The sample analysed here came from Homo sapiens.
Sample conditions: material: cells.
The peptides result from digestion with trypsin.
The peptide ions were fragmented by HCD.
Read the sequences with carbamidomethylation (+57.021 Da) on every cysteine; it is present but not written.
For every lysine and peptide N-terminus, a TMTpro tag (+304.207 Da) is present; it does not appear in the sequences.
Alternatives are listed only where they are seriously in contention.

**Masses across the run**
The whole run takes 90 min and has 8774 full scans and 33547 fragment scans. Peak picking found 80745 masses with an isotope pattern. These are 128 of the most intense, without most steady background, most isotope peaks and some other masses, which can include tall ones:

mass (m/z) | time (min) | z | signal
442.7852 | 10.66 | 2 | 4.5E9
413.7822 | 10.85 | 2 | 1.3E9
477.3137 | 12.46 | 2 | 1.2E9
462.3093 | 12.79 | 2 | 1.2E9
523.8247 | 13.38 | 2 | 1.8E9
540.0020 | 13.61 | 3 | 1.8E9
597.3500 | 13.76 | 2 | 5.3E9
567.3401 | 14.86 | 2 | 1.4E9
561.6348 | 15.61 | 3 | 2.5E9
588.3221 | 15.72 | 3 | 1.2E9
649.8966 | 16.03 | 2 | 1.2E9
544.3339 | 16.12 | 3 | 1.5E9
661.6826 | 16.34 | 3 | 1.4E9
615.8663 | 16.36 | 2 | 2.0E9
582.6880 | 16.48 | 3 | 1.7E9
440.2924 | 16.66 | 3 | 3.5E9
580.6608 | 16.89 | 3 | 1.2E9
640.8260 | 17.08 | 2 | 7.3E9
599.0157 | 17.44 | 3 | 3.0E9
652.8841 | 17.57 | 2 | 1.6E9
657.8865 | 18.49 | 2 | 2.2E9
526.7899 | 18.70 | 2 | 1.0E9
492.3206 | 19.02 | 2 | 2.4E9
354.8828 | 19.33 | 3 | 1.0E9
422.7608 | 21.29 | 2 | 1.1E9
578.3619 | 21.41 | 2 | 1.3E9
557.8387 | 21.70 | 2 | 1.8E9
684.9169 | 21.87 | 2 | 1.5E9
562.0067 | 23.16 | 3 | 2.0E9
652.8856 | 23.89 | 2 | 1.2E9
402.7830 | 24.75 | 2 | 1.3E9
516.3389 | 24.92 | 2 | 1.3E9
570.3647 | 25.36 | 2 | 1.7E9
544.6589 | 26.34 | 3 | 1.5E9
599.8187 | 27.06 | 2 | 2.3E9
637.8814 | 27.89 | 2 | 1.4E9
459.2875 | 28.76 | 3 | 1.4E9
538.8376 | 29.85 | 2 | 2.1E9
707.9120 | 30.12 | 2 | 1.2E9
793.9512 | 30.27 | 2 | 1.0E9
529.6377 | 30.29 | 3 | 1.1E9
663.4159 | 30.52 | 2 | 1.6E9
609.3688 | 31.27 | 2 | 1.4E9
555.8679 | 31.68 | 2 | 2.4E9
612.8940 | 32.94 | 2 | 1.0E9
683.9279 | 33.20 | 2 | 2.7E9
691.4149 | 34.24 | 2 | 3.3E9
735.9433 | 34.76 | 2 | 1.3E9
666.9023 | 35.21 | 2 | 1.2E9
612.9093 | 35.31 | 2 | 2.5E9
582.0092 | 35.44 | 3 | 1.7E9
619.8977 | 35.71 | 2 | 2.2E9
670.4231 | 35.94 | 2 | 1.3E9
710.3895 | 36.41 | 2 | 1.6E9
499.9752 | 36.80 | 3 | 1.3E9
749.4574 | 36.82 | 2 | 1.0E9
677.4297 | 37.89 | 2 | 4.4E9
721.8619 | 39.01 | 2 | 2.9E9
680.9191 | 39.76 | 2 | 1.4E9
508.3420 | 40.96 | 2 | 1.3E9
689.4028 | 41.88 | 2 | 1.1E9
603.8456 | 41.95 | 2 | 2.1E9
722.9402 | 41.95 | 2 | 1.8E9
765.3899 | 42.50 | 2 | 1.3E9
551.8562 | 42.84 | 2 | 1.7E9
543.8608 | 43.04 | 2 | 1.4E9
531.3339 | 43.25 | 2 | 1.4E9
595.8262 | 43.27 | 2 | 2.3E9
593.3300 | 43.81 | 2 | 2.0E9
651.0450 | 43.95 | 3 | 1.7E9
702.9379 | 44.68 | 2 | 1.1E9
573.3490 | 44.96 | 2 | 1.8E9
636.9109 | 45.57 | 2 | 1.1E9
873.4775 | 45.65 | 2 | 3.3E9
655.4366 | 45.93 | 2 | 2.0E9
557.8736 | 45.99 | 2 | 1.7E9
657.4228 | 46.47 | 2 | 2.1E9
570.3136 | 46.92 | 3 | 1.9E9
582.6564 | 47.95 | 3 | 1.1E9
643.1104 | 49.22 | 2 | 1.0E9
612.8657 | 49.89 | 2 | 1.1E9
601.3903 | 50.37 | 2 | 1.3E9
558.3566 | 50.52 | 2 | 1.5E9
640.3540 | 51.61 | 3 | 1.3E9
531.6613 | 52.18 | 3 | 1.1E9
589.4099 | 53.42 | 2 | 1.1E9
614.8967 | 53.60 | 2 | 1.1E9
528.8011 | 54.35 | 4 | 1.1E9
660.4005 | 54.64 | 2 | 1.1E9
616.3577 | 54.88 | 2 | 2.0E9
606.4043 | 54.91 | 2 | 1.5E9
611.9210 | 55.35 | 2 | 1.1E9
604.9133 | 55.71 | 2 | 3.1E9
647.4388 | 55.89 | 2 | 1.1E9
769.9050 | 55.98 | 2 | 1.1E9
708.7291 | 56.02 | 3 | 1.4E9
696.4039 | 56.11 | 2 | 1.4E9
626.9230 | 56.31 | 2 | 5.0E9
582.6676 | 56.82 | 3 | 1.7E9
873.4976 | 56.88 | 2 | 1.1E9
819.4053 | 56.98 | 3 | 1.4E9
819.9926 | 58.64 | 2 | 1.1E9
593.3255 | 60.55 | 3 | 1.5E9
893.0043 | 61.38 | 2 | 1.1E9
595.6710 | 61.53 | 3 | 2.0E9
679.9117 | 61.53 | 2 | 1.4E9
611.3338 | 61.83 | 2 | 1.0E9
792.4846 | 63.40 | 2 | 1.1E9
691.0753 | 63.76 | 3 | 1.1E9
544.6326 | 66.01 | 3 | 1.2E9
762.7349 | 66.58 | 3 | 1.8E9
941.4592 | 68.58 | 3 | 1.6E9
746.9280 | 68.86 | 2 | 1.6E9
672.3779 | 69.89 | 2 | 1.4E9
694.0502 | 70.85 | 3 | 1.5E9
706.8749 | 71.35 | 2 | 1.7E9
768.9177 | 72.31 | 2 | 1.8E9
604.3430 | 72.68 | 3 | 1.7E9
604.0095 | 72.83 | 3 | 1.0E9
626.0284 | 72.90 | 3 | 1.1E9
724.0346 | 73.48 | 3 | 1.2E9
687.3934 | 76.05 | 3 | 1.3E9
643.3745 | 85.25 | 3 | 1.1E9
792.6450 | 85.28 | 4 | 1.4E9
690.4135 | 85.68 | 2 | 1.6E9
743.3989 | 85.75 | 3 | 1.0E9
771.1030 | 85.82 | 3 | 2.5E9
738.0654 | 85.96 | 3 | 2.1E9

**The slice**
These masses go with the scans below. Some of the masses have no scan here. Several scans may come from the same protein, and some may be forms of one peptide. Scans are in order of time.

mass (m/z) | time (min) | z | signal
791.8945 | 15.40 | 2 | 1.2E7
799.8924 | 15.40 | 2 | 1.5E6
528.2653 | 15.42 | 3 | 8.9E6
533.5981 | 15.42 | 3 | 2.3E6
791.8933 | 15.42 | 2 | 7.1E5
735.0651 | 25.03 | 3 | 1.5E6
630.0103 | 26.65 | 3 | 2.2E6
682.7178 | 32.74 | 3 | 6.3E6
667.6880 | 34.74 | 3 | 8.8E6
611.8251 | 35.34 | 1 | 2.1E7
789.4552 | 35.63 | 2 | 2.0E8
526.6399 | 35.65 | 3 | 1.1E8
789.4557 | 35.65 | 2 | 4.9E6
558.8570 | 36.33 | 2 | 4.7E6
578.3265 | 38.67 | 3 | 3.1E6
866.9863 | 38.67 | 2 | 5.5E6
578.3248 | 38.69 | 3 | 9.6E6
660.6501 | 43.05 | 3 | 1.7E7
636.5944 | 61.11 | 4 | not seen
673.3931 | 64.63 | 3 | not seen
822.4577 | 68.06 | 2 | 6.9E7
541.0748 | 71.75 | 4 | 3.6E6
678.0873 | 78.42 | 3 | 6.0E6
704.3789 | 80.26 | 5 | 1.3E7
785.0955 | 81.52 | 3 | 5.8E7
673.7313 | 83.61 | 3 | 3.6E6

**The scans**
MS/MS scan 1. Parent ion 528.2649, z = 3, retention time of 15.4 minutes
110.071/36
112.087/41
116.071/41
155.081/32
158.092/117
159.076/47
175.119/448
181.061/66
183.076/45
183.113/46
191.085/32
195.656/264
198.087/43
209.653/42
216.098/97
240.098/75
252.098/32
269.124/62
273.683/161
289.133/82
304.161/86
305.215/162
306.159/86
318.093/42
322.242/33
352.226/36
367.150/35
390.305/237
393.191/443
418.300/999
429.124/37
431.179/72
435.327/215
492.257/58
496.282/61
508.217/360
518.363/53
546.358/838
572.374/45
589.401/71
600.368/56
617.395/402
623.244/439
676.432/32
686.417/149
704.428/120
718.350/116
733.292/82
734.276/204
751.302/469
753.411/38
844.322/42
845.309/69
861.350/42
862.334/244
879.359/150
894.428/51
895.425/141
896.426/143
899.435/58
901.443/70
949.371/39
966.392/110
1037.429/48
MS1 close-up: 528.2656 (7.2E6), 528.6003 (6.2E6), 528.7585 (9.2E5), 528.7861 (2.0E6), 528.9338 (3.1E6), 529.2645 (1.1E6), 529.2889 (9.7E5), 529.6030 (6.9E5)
Matches: {"IQASQQDDSMR": "99%"}
From: Lipolysis-stimulated lipoprotein receptor (LSR, Q86X29)
Fragment matches: 112.09 imm R-NH3, 158.09 y1-NH3, 159.08 internal-AS, 175.12 y1, 198.09 internal-SQ-H2O, 216.10 internal-SQ, 289.13 y2-NH3, 305.22 whole tag, 306.16 y2, 318.09 internal-DDS, 367.15 y6-H2O²⁺, 390.31 a1, 393.19 y3, 418.30 b1, 431.18 y7-H2O²⁺, 508.22 y4, 518.36 a2, 546.36 b2, 589.40 a3, 600.37 b3-NH3, 617.40 b3, 623.24 y5, 676.43 a4, 686.42 b4-H2O, 704.43 b4, 733.29 y6-H2O, 734.28 y6-NH3, 751.30 y6, 861.35 y7-H2O, 862.33 y7-NH3, 879.36 y7, 949.37 y8-NH3, 966.39 y8, 1037.43 y9

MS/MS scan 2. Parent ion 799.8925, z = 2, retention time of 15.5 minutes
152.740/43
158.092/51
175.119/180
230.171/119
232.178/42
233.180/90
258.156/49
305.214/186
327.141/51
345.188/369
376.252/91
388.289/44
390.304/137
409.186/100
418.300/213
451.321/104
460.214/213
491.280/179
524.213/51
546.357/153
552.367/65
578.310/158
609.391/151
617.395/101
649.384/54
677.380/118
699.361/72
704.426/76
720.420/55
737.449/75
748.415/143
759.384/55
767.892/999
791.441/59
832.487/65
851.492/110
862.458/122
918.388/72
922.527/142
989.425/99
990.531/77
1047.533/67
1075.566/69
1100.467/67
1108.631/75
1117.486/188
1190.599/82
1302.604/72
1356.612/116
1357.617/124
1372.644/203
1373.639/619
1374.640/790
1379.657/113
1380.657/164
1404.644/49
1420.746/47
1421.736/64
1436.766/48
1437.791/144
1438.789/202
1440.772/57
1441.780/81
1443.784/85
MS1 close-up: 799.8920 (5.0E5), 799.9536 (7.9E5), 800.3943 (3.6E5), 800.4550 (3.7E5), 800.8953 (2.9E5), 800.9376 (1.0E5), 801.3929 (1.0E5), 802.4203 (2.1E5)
Compared with scan 1, the neutral mass is about 16.00 Da heavier. Shared peaks include scan 1's b1, b2, b3, b4 and y1. Shifted by that mass: scan 1's y3 to 409.19, y4 to 524.21.
Matches: {"IQASQQDDSM(+15.99)R": "90%"}
From: Lipolysis-stimulated lipoprotein receptor (LSR, Q86X29)
Fragment matches: 158.09 y1-NH3, 175.12 y1, 258.16 y2-CH4SO, 305.21 whole tag, 345.19 y3-CH4SO, 390.30 a1, 409.19 y3, 418.30 b1, 460.21 y4-CH4SO, 524.21 y4, 546.36 b2, 617.40 b3, 704.43 b4, 767.89 prec-CH4SO²⁺, 832.49 b5, 918.39 y8-CH4SO, 989.43 y9-CH4SO, 1075.57 b7, 1117.49 y10-CH4SO, 1190.60 b8

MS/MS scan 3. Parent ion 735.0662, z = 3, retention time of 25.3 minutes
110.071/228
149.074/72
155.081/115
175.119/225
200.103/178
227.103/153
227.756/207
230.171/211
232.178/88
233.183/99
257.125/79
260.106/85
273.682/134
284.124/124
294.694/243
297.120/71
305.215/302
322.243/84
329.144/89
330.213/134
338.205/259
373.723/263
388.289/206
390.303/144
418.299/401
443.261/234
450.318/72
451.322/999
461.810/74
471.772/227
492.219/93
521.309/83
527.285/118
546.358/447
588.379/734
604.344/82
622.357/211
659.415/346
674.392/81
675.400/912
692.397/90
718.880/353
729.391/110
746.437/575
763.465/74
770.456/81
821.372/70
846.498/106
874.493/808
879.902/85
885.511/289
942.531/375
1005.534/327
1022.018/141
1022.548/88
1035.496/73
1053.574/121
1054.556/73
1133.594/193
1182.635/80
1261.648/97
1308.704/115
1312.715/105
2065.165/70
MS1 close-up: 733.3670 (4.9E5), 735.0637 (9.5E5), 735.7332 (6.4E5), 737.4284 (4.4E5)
Matches: {"LQEAQMQQGPEAHK": "99%"}
From: mRNA export factor GLE1 (GLE1, Q53GS7)
Fragment matches: 110.07 imm H, 155.08 internal-GP, 200.10 internal-AQ, 227.10 internal-PE, 257.13 internal-QQ, 260.11 internal-QM, 284.12 internal-GPE, 294.69 y2²⁺, 305.22 whole tag, 329.14 internal-QEA, 330.21 y3²⁺, 390.30 a1, 418.30 b1, 443.26 y5²⁺, 451.32 y1, 471.77 y6²⁺, 527.29 y7-NH3²⁺, 546.36 b2, 588.38 y2, 659.42 y3, 675.40 b3, 746.44 b4, 770.46 y4-H2O, 846.50 a5, 874.49 b5, 885.51 y5, 942.53 y6, 1005.53 b6, 1053.57 y7-NH3, 1133.59 b7, 1261.65 b8

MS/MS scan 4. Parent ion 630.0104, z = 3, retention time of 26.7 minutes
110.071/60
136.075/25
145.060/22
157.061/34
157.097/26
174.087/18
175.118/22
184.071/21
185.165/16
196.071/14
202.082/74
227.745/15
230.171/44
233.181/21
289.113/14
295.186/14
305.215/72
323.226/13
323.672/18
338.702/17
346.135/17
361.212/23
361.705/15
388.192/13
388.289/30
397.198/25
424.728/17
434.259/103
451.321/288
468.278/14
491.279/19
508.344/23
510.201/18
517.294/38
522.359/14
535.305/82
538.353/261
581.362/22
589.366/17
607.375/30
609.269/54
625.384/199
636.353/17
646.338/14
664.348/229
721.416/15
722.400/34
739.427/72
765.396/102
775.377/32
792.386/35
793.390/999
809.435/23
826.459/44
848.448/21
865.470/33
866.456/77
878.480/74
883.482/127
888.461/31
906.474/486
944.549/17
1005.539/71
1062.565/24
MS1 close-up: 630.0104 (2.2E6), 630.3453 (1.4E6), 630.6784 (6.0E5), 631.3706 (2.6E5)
Matches: {"ETEELVGSNSSK": "99%"}
From: Serine/threonine-protein phosphatase 4 regulatory subunit 2 (PPP4R2, Q9NY27)
Fragment matches: 145.06 internal-GS, 157.10 internal-VG, 174.09 internal-SN-CO, 184.07 internal-SN-H2O, 202.08 internal-SN, 289.11 internal-SNS, 305.22 whole tag, 346.14 internal-GSNS, 361.21 y4-H2O²⁺, 361.71 y4-NH3²⁺, 434.26 b1, 451.32 y1, 517.29 b2-H2O, 535.31 b2, 538.35 y2, 607.38 y3-H2O, 625.38 y3, 636.35 a3, 646.34 b3-H2O, 664.35 b3, 721.42 y4-H2O, 722.40 y4-NH3, 739.43 y4, 765.40 a4, 775.38 b4-H2O, 793.39 b4, 809.44 y5-NH3, 826.46 y5, 865.47 y6-H2O, 866.46 y6-NH3, 878.48 a5, 883.48 y6, 888.46 b5-H2O, 906.47 b5, 1005.54 b6, 1062.57 b7

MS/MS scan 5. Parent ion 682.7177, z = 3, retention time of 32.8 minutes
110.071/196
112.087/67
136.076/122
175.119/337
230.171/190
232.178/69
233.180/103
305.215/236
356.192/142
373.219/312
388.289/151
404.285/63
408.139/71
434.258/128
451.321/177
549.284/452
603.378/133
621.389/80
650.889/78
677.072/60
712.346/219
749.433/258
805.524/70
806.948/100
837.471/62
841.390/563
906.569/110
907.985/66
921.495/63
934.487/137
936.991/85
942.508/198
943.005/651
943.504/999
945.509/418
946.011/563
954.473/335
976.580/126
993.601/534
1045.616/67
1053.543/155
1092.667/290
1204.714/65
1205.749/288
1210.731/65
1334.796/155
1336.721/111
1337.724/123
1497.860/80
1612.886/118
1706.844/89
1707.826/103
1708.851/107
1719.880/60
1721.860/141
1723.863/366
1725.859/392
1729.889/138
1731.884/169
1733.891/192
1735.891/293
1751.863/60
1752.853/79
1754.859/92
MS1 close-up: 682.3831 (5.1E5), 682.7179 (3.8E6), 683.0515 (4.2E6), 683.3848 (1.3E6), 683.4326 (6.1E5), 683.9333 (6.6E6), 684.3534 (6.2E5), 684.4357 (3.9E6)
Matches: {"EDYELVSTKPTR": "99%"}
From: Receptor-interacting serine/threonine-protein kinase 2 (RIPK2, O43353)
Fragment matches: 112.09 imm R-NH3, 136.08 imm Y, 175.12 y1, 305.22 whole tag, 356.19 y3-NH3, 373.22 y3, 408.14 internal-DYE, 434.26 b1, 549.28 b2, 603.38 y8²⁺, 621.39 internal-STK, 712.35 b3, 749.43 y10²⁺, 805.52 y4, 806.95 y11²⁺, 837.47 b9²⁺, 841.39 b4, 906.57 y5, 954.47 b5, 976.58 y6-NH3, 993.60 y6, 1053.54 b6, 1092.67 y7, 1205.75 y8, 1334.80 y9, 1497.86 y10, 1612.89 y11

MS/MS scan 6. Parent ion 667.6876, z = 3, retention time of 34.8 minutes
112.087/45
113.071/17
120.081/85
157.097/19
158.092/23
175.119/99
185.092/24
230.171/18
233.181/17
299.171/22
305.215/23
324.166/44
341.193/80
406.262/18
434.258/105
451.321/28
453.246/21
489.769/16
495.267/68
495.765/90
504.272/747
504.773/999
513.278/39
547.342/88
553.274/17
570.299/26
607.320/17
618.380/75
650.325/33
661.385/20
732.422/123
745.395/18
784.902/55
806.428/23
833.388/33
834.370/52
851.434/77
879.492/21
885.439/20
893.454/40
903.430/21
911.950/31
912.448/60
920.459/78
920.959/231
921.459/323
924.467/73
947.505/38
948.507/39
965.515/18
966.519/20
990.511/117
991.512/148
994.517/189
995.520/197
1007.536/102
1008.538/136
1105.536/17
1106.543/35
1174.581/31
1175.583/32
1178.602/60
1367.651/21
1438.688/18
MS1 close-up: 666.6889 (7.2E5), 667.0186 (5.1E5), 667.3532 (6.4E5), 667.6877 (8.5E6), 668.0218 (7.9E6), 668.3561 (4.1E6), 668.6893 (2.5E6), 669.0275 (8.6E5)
Matches: {"ELANFDPSRPGPPSGR": "99%"}
From: Lipolysis-stimulated lipoprotein receptor (LSR, Q86X29)
Fragment matches: 112.09 imm R-NH3, 120.08 imm F, 157.10 internal-PS-CO, 158.09 y1-NH3, 175.12 y1, 185.09 internal-PS, 299.17 internal-LAN, 305.22 whole tag, 341.19 internal-PSR, 406.26 a1, 434.26 b1, 495.27 y5-H2O, 495.77 y10-NH3²⁺, 504.27 y10²⁺, 513.28 y5, 547.34 b2, 553.27 y6-NH3, 570.30 y6, 618.38 b3, 650.33 y7-NH3, 732.42 b4, 784.90 b12-NH3²⁺, 806.43 y8-NH3, 879.49 b5, 893.45 y9-NH3, 966.52 a6, 990.51 y10-NH3, 994.52 b6, 995.52 b6 isotope, 1007.54 y10, 1105.54 y11-NH3, 1178.60 b8

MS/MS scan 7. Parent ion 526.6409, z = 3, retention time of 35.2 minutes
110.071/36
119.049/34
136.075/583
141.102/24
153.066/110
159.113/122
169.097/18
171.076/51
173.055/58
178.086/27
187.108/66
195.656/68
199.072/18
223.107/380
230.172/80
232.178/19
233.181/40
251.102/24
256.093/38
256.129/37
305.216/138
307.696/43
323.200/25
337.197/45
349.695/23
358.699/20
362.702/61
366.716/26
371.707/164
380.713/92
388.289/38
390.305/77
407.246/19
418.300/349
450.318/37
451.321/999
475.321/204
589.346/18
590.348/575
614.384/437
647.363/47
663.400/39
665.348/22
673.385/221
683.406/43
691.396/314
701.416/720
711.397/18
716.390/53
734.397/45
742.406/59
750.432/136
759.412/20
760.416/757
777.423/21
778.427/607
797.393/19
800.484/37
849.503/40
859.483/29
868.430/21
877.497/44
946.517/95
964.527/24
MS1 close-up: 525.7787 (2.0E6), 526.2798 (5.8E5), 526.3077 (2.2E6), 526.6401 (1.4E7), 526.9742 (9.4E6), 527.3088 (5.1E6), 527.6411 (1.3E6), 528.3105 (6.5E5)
Matches: {"IGDTSVSYK": "99%"}
From: Lamin-B1 (LMNB1, P20700)
Fragment matches: 136.08 imm Y, 159.11 internal-SV-CO, 169.10 internal-SV-H2O, 173.06 internal-GD, 187.11 internal-SV, 223.11 internal-SY-CO, 251.10 internal-SY, 305.22 whole tag, 307.70 y2²⁺, 390.31 a1, 418.30 b1, 451.32 y1, 475.32 b2, 590.35 b3, 614.38 y2, 663.40 a4, 673.39 b4-H2O, 683.41 y3-H2O, 691.40 b4, 701.42 y3, 750.43 a5, 760.42 b5-H2O, 778.43 b5, 800.48 y4, 849.50 a6, 859.48 b6-H2O, 877.50 b6, 946.52 b7-H2O, 964.53 b7

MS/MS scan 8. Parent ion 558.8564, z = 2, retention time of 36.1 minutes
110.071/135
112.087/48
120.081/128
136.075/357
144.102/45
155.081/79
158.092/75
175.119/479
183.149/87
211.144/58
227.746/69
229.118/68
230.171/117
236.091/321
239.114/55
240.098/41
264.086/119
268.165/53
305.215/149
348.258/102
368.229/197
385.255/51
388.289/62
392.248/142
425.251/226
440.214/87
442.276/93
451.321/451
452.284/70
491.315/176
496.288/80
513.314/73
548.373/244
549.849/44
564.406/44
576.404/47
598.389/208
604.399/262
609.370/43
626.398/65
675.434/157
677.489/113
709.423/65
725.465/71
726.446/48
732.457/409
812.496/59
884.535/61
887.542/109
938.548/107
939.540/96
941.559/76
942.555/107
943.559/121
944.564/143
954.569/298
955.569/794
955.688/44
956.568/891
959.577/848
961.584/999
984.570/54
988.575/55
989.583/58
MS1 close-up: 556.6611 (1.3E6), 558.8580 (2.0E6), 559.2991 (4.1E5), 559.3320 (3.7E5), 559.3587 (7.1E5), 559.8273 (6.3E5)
Matches: {"SVLAGPLR": "99%"}
From: DNA-(apurinic or apyrimidinic site) endonuclease 2 (APEX2, Q9UBZ4)
Fragment matches: 112.09 imm R-NH3, 158.09 y1-NH3, 175.12 y1, 268.17 internal-GPL, 305.22 whole tag, 368.23 y3-NH3, 385.26 y3, 392.25 b1, 425.25 y4-NH3, 442.28 y4, 491.32 b2, 496.29 y5-NH3, 513.31 y5, 549.85 prec-H2O²⁺, 576.40 a3, 604.40 b3, 609.37 y6-NH3, 626.40 y6, 675.43 b4, 725.47 y7, 732.46 b5

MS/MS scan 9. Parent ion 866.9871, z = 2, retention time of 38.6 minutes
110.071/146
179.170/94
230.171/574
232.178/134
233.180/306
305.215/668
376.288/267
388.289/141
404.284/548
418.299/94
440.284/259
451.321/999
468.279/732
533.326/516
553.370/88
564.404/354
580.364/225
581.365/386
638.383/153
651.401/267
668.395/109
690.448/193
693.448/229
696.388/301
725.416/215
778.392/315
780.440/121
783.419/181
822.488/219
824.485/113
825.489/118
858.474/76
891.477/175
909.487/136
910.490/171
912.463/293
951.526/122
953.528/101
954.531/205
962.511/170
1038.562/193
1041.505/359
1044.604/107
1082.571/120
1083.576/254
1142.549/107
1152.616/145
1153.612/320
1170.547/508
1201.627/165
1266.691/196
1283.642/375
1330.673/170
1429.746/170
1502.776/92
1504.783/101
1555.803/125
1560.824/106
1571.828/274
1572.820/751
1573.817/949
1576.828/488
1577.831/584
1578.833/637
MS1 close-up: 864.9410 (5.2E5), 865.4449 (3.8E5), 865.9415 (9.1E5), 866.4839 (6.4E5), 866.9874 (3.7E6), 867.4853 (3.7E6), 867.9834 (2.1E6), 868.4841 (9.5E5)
Matches: {"YIGSVEEAEK": "99%"}
From: Pre-mRNA-processing factor 17 (CDC40, O60508)
Fragment matches: 305.22 whole tag, 440.28 a1, 451.32 y1, 468.28 b1, 553.37 a2, 580.36 y2, 581.37 b2, 638.38 b3, 651.40 y3, 725.42 b4, 780.44 y4, 824.49 b5, 825.49 b5 isotope, 858.47 prec-NH3²⁺, 891.48 y5-H2O, 909.49 y5, 953.53 b6, 1082.57 b7, 1152.62 y8, 1153.61 b8

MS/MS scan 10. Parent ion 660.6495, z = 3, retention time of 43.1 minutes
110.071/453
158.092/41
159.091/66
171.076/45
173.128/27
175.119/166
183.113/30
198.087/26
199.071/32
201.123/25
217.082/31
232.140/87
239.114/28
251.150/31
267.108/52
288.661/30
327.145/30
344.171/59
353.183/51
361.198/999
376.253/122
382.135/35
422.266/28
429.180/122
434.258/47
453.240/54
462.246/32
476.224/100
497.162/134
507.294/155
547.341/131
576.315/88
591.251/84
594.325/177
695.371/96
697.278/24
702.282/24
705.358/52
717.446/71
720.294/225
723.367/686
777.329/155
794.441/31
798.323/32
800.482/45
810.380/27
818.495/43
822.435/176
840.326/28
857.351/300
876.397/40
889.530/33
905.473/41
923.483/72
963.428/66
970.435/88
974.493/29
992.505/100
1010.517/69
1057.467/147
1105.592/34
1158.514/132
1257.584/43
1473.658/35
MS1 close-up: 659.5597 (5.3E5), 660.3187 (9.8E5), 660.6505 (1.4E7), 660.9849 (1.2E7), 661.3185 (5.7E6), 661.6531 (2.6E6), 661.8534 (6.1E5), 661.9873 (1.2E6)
Matches: {"AMSEVTSLHEDDWR": "90%"}
From: Lipolysis-stimulated lipoprotein receptor (LSR, Q86X29)
Fragment matches: 110.07 imm H, 158.09 y1-NH3, 159.09 imm W, 173.13 internal-VT-CO, 175.12 y1, 183.11 internal-VT-H2O, 199.07 internal-SE-H2O, 201.12 internal-VT, 217.08 internal-SE, 239.11 internal-HE-CO, 251.15 internal-LH, 267.11 internal-HE, 344.17 y2-NH3, 361.20 y2, 376.25 b1, 382.14 internal-HED, 429.18 y6²⁺, 476.22 y3, 497.16 internal-HEDD, 507.29 b2, 576.32 b3-H2O, 591.25 y4, 594.33 b3, 695.37 a4, 702.28 y5-H2O, 705.36 b4-H2O, 720.29 y5, 723.37 b4, 794.44 a5, 810.38 b12²⁺, 822.44 b5, 840.33 y6-NH3, 857.35 y6, 905.47 b6-H2O, 923.48 b6, 970.44 y7, 992.51 b7-H2O, 1010.52 b7, 1057.47 y8, 1105.59 b8-H2O, 1158.51 y9, 1257.58 y10, 1473.66 y12
Looks chimeric with: EILGTAQSVGCNVDGR (3+, m/z 660.68): 232.14 y2, 547.34 b2, 717.45 b4, 777.33 y7, 818.50 b5, 876.40 y8, 889.53 b6, 963.43 y9

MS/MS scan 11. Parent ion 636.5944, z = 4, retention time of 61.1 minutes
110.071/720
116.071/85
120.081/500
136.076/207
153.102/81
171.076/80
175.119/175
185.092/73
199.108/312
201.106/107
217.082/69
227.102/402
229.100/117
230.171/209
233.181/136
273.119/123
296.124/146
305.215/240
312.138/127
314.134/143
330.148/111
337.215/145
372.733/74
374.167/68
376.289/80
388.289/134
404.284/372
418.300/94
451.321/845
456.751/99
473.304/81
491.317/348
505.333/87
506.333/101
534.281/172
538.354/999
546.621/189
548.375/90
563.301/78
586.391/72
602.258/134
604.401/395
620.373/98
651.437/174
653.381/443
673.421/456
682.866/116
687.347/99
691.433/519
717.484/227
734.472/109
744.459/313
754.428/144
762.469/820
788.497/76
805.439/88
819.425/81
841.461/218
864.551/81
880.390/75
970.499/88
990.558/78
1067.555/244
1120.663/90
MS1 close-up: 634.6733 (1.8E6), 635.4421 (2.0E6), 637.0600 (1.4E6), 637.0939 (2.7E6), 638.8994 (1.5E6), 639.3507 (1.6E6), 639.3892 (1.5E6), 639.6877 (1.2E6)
Matches: {"VSLSAPMTTNGLPESTDSK": "99%"}
From: Serine/threonine-protein phosphatase 4 regulatory subunit 2 (PPP4R2, Q9NY27)
Fragment matches: 199.11 internal-PE-CO, 201.11 internal-PM-CO, 217.08 internal-ES, 227.10 internal-PE, 229.10 internal-PM, 273.12 internal-TNG, 296.12 internal-PES-H2O, 305.22 whole tag, 312.14 internal-PMT-H2O, 314.13 internal-PES, 330.15 internal-PMT, 374.17 internal-TTNG, 376.29 a1, 404.28 b1, 451.32 y1, 473.30 b2-H2O, 491.32 b2, 534.28 y7²⁺, 538.35 y2, 586.39 b3-H2O, 602.26 internal-PMTTNG, 604.40 b3, 653.38 y3, 673.42 b4-H2O, 691.43 b4, 734.47 a5, 744.46 b5-H2O, 754.43 y4, 762.47 b5, 841.46 y5, 970.50 y6, 990.56 b7, 1067.56 y7

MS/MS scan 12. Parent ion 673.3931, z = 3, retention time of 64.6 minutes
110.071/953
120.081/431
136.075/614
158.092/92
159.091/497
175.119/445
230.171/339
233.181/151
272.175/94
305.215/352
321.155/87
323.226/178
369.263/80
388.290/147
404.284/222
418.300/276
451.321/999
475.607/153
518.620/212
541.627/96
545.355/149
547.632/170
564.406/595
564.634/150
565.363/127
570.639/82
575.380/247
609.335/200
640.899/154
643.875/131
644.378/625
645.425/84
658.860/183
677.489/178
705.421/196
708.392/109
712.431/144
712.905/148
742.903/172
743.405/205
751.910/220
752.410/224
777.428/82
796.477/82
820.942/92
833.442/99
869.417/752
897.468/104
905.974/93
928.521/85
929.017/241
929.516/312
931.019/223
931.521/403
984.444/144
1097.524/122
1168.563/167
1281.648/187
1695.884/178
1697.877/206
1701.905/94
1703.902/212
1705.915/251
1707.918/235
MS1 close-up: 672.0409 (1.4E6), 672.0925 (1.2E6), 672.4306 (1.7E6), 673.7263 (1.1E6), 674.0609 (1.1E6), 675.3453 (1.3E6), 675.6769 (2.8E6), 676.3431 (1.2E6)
Matches: {"KLALDMEISAYR": "99%"}
From: Lamin-B1 (LMNB1, P20700)
Fragment matches: 136.08 imm Y, 158.09 y1-NH3, 175.12 y1, 305.22 whole tag, 321.16 y2-NH3, 369.26 b1²⁺, 575.38 b5²⁺, 609.34 y5, 640.90 b6²⁺, 705.42 b7²⁺, 796.48 b9-H2O²⁺, 869.42 y7, 984.44 y8, 1097.52 y9, 1168.56 y10, 1281.65 y11

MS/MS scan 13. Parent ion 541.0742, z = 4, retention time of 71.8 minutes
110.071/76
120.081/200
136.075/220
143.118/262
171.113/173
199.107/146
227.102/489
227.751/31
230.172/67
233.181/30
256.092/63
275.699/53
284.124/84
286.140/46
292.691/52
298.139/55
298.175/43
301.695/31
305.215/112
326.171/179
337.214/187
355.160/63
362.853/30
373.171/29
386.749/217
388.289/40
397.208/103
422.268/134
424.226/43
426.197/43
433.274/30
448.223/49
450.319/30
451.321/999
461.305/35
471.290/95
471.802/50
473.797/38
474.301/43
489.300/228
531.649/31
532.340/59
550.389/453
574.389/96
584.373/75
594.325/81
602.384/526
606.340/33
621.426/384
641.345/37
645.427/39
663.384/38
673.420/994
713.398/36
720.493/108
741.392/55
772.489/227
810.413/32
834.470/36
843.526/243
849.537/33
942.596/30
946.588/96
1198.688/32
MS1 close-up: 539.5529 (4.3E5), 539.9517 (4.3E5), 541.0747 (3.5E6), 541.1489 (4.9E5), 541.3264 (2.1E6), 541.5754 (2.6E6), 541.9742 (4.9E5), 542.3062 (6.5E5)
Matches: {"PSLAVAVDSAPEVAVK": "99%"}
From: Pre-mRNA-processing factor 17 (CDC40, O60508)
Fragment matches: 143.12 internal-AV-CO, 171.11 internal-AV, 199.11 internal-PE-CO, 227.10 internal-PE, 275.70 y2²⁺, 286.14 internal-AVD, 298.14 internal-APE, 305.22 whole tag, 326.17 internal-PEV, 373.17 internal-AVDS, 397.21 internal-APEV, 451.32 y1, 461.31 a2, 471.29 b2-H2O, 473.80 y6²⁺, 474.30 y6²⁺ isotope, 489.30 b2, 550.39 y2, 574.39 a3, 584.37 b3-H2O, 602.38 b3, 621.43 y3, 645.43 a4, 673.42 b4, 720.49 y4, 772.49 b5, 843.53 b6, 849.54 y5, 942.60 b7, 946.59 y6

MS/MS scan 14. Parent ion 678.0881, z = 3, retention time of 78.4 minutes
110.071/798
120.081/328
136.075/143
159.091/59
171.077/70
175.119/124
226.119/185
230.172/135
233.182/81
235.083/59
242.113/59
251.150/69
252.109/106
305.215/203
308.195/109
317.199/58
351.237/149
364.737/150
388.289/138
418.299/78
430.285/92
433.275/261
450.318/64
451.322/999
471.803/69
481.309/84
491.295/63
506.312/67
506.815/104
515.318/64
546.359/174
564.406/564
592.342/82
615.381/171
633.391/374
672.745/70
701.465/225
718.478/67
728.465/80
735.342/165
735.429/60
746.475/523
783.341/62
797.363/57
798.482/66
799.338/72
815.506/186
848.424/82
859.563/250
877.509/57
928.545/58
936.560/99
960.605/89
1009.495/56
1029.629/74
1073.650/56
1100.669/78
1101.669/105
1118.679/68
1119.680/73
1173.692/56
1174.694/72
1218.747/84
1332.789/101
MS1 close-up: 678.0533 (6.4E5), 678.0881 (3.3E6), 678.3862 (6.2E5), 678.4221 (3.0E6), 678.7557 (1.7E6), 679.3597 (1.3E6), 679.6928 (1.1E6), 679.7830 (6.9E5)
Matches: {"QISLLTSAVNHLK": "99%"}
From: EF-hand calcium-binding domain-containing protein 14 (EFCAB14, O75071)
Fragment matches: 110.07 imm H, 251.15 internal-HL, 252.11 internal-NH, 305.22 whole tag, 351.24 y3²⁺, 433.28 b1, 451.32 y1, 546.36 b2, 564.41 y2, 615.38 b3-H2O, 633.39 b3, 701.47 y3, 718.48 a4, 728.47 b4-H2O, 746.48 b4, 798.48 y4-NH3, 815.51 y4, 859.56 b5, 960.61 b6, 1029.63 b7-H2O, 1100.67 b8-H2O, 1101.67 b8-H2O isotope, 1118.68 b8, 1119.68 b8 isotope, 1173.69 y8, 1174.69 y8 isotope

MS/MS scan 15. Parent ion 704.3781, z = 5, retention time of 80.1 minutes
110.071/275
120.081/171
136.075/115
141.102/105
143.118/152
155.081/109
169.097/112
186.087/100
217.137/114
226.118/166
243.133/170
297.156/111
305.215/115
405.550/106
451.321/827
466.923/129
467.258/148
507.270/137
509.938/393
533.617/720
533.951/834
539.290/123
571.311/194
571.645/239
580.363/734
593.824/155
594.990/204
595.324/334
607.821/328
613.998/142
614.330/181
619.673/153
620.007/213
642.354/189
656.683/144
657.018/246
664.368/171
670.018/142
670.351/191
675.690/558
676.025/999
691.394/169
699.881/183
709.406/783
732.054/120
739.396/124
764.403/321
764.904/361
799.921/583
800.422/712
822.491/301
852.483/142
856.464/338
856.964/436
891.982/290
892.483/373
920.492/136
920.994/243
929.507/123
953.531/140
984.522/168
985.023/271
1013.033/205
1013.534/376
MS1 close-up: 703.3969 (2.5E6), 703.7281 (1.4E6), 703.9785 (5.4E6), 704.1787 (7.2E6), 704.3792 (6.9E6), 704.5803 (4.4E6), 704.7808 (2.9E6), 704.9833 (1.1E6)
Matches: unassigned

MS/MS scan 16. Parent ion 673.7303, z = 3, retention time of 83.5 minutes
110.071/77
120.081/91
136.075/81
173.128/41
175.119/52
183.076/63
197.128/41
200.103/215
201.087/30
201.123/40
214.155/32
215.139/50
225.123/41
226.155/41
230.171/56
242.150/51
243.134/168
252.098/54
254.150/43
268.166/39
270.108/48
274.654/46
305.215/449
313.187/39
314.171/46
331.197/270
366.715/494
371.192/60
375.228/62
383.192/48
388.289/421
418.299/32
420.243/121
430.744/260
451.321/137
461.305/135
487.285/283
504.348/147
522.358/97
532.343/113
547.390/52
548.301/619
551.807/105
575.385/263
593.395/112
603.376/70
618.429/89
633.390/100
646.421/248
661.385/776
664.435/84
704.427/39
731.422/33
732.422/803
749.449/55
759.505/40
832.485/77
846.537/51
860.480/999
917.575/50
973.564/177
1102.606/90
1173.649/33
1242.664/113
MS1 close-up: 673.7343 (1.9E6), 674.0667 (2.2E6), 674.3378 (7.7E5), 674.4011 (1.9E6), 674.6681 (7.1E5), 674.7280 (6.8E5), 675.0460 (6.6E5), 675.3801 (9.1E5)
Matches: {"DQIAQLEAS(-18.01)LAAAK": "60%", "anything else": "40%"}
From: Lamin-B1 (LMNB1, P20700), if the peptide is right
Fragment matches: 183.08 internal-EA-H2O, 200.10 internal-AQ, 201.09 internal-EA, 214.16 internal-QI-CO, 215.14 internal-LE-CO, 225.12 internal-LE-H2O, 242.15 internal-QI, 243.13 internal-LE, 252.10 internal-EAS(-18.01)-H2O, 254.15 internal-AS(-18.01)L, 270.11 internal-EAS(-18.01), 305.22 whole tag, 313.19 internal-QIA, 314.17 internal-LEA, 371.19 internal-QLE, 383.19 internal-LEAS(-18.01), 420.24 b1, 451.32 y1, 504.35 y2-H2O, 522.36 y2, 548.30 b2, 575.39 y3-H2O, 593.40 y3, 633.39 a3, 646.42 y4-H2O, 661.39 b3, 664.44 y4, 704.43 a4, 732.42 b4, 832.49 a5, 846.54 y6, 860.48 b5, 917.58 y7, 973.56 b6, 1102.61 b7, 1173.65 b8, 1242.66 b9

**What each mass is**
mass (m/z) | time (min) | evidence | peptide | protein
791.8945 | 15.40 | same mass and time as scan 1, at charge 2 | IQASQQDDSMR | LSR
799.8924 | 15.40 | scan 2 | IQASQQDDSM(+15.99)R | LSR
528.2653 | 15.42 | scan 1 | IQASQQDDSMR | LSR
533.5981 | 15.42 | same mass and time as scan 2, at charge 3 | IQASQQDDSM(+15.99)R | LSR
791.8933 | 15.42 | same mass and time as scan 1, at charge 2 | IQASQQDDSMR | LSR
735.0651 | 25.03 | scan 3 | LQEAQMQQGPEAHK | GLE1
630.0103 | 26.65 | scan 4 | ETEELVGSNSSK | PPP4R2
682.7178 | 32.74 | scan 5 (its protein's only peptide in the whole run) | EDYELVSTKPTR | RIPK2 (rests on one peptide)
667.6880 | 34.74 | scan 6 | ELANFDPSRPGPPSGR | LSR
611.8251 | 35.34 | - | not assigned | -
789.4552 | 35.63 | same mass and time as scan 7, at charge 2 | IGDTSVSYK | LMNB1
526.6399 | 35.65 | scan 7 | IGDTSVSYK | LMNB1
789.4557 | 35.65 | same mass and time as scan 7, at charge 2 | IGDTSVSYK | LMNB1
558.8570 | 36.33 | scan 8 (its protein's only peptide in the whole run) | SVLAGPLR | APEX2 (rests on one peptide)
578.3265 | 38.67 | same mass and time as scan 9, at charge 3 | YIGSVEEAEK | CDC40
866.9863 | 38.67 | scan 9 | YIGSVEEAEK | CDC40
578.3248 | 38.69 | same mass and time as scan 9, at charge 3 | YIGSVEEAEK | CDC40
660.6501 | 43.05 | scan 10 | AMSEVTSLHEDDWR | LSR
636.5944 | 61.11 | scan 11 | VSLSAPMTTNGLPESTDSK | PPP4R2
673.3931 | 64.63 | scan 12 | KLALDMEISAYR | LMNB1
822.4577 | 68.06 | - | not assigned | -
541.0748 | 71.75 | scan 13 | PSLAVAVDSAPEVAVK | CDC40
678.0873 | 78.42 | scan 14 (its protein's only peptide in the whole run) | QISLLTSAVNHLK | EFCAB14 (rests on one peptide)
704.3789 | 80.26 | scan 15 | not assigned | -
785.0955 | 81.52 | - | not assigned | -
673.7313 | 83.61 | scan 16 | DQIAQLEAS(-18.01)LAAAK (uncertain) | LMNB1, if the peptide is right

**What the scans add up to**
- Scans 1, 2, 6 and 10: 3 peptides of Lipolysis-stimulated lipoprotein receptor (LSR, Q86X29). These scans cover residues 393-403, 411-426 and 430-443 of its 649 residues.
- Scans 4 and 11: 2 peptides of Serine/threonine-protein phosphatase 4 regulatory subunit 2 (PPP4R2, Q9NY27). These scans cover residues 182-200 and 379-390 of its 417 residues.
- Scans 7 and 12: 2 peptides of Lamin-B1 (LMNB1, P20700). These scans cover residues 367-378 and 475-483 of its 586 residues. Scan 16 may belong here too.
- Scans 9 and 13: 2 peptides of Pre-mRNA-processing factor 17 (CDC40, O60508). These scans cover residues 48-63 and 152-161 of its 579 residues.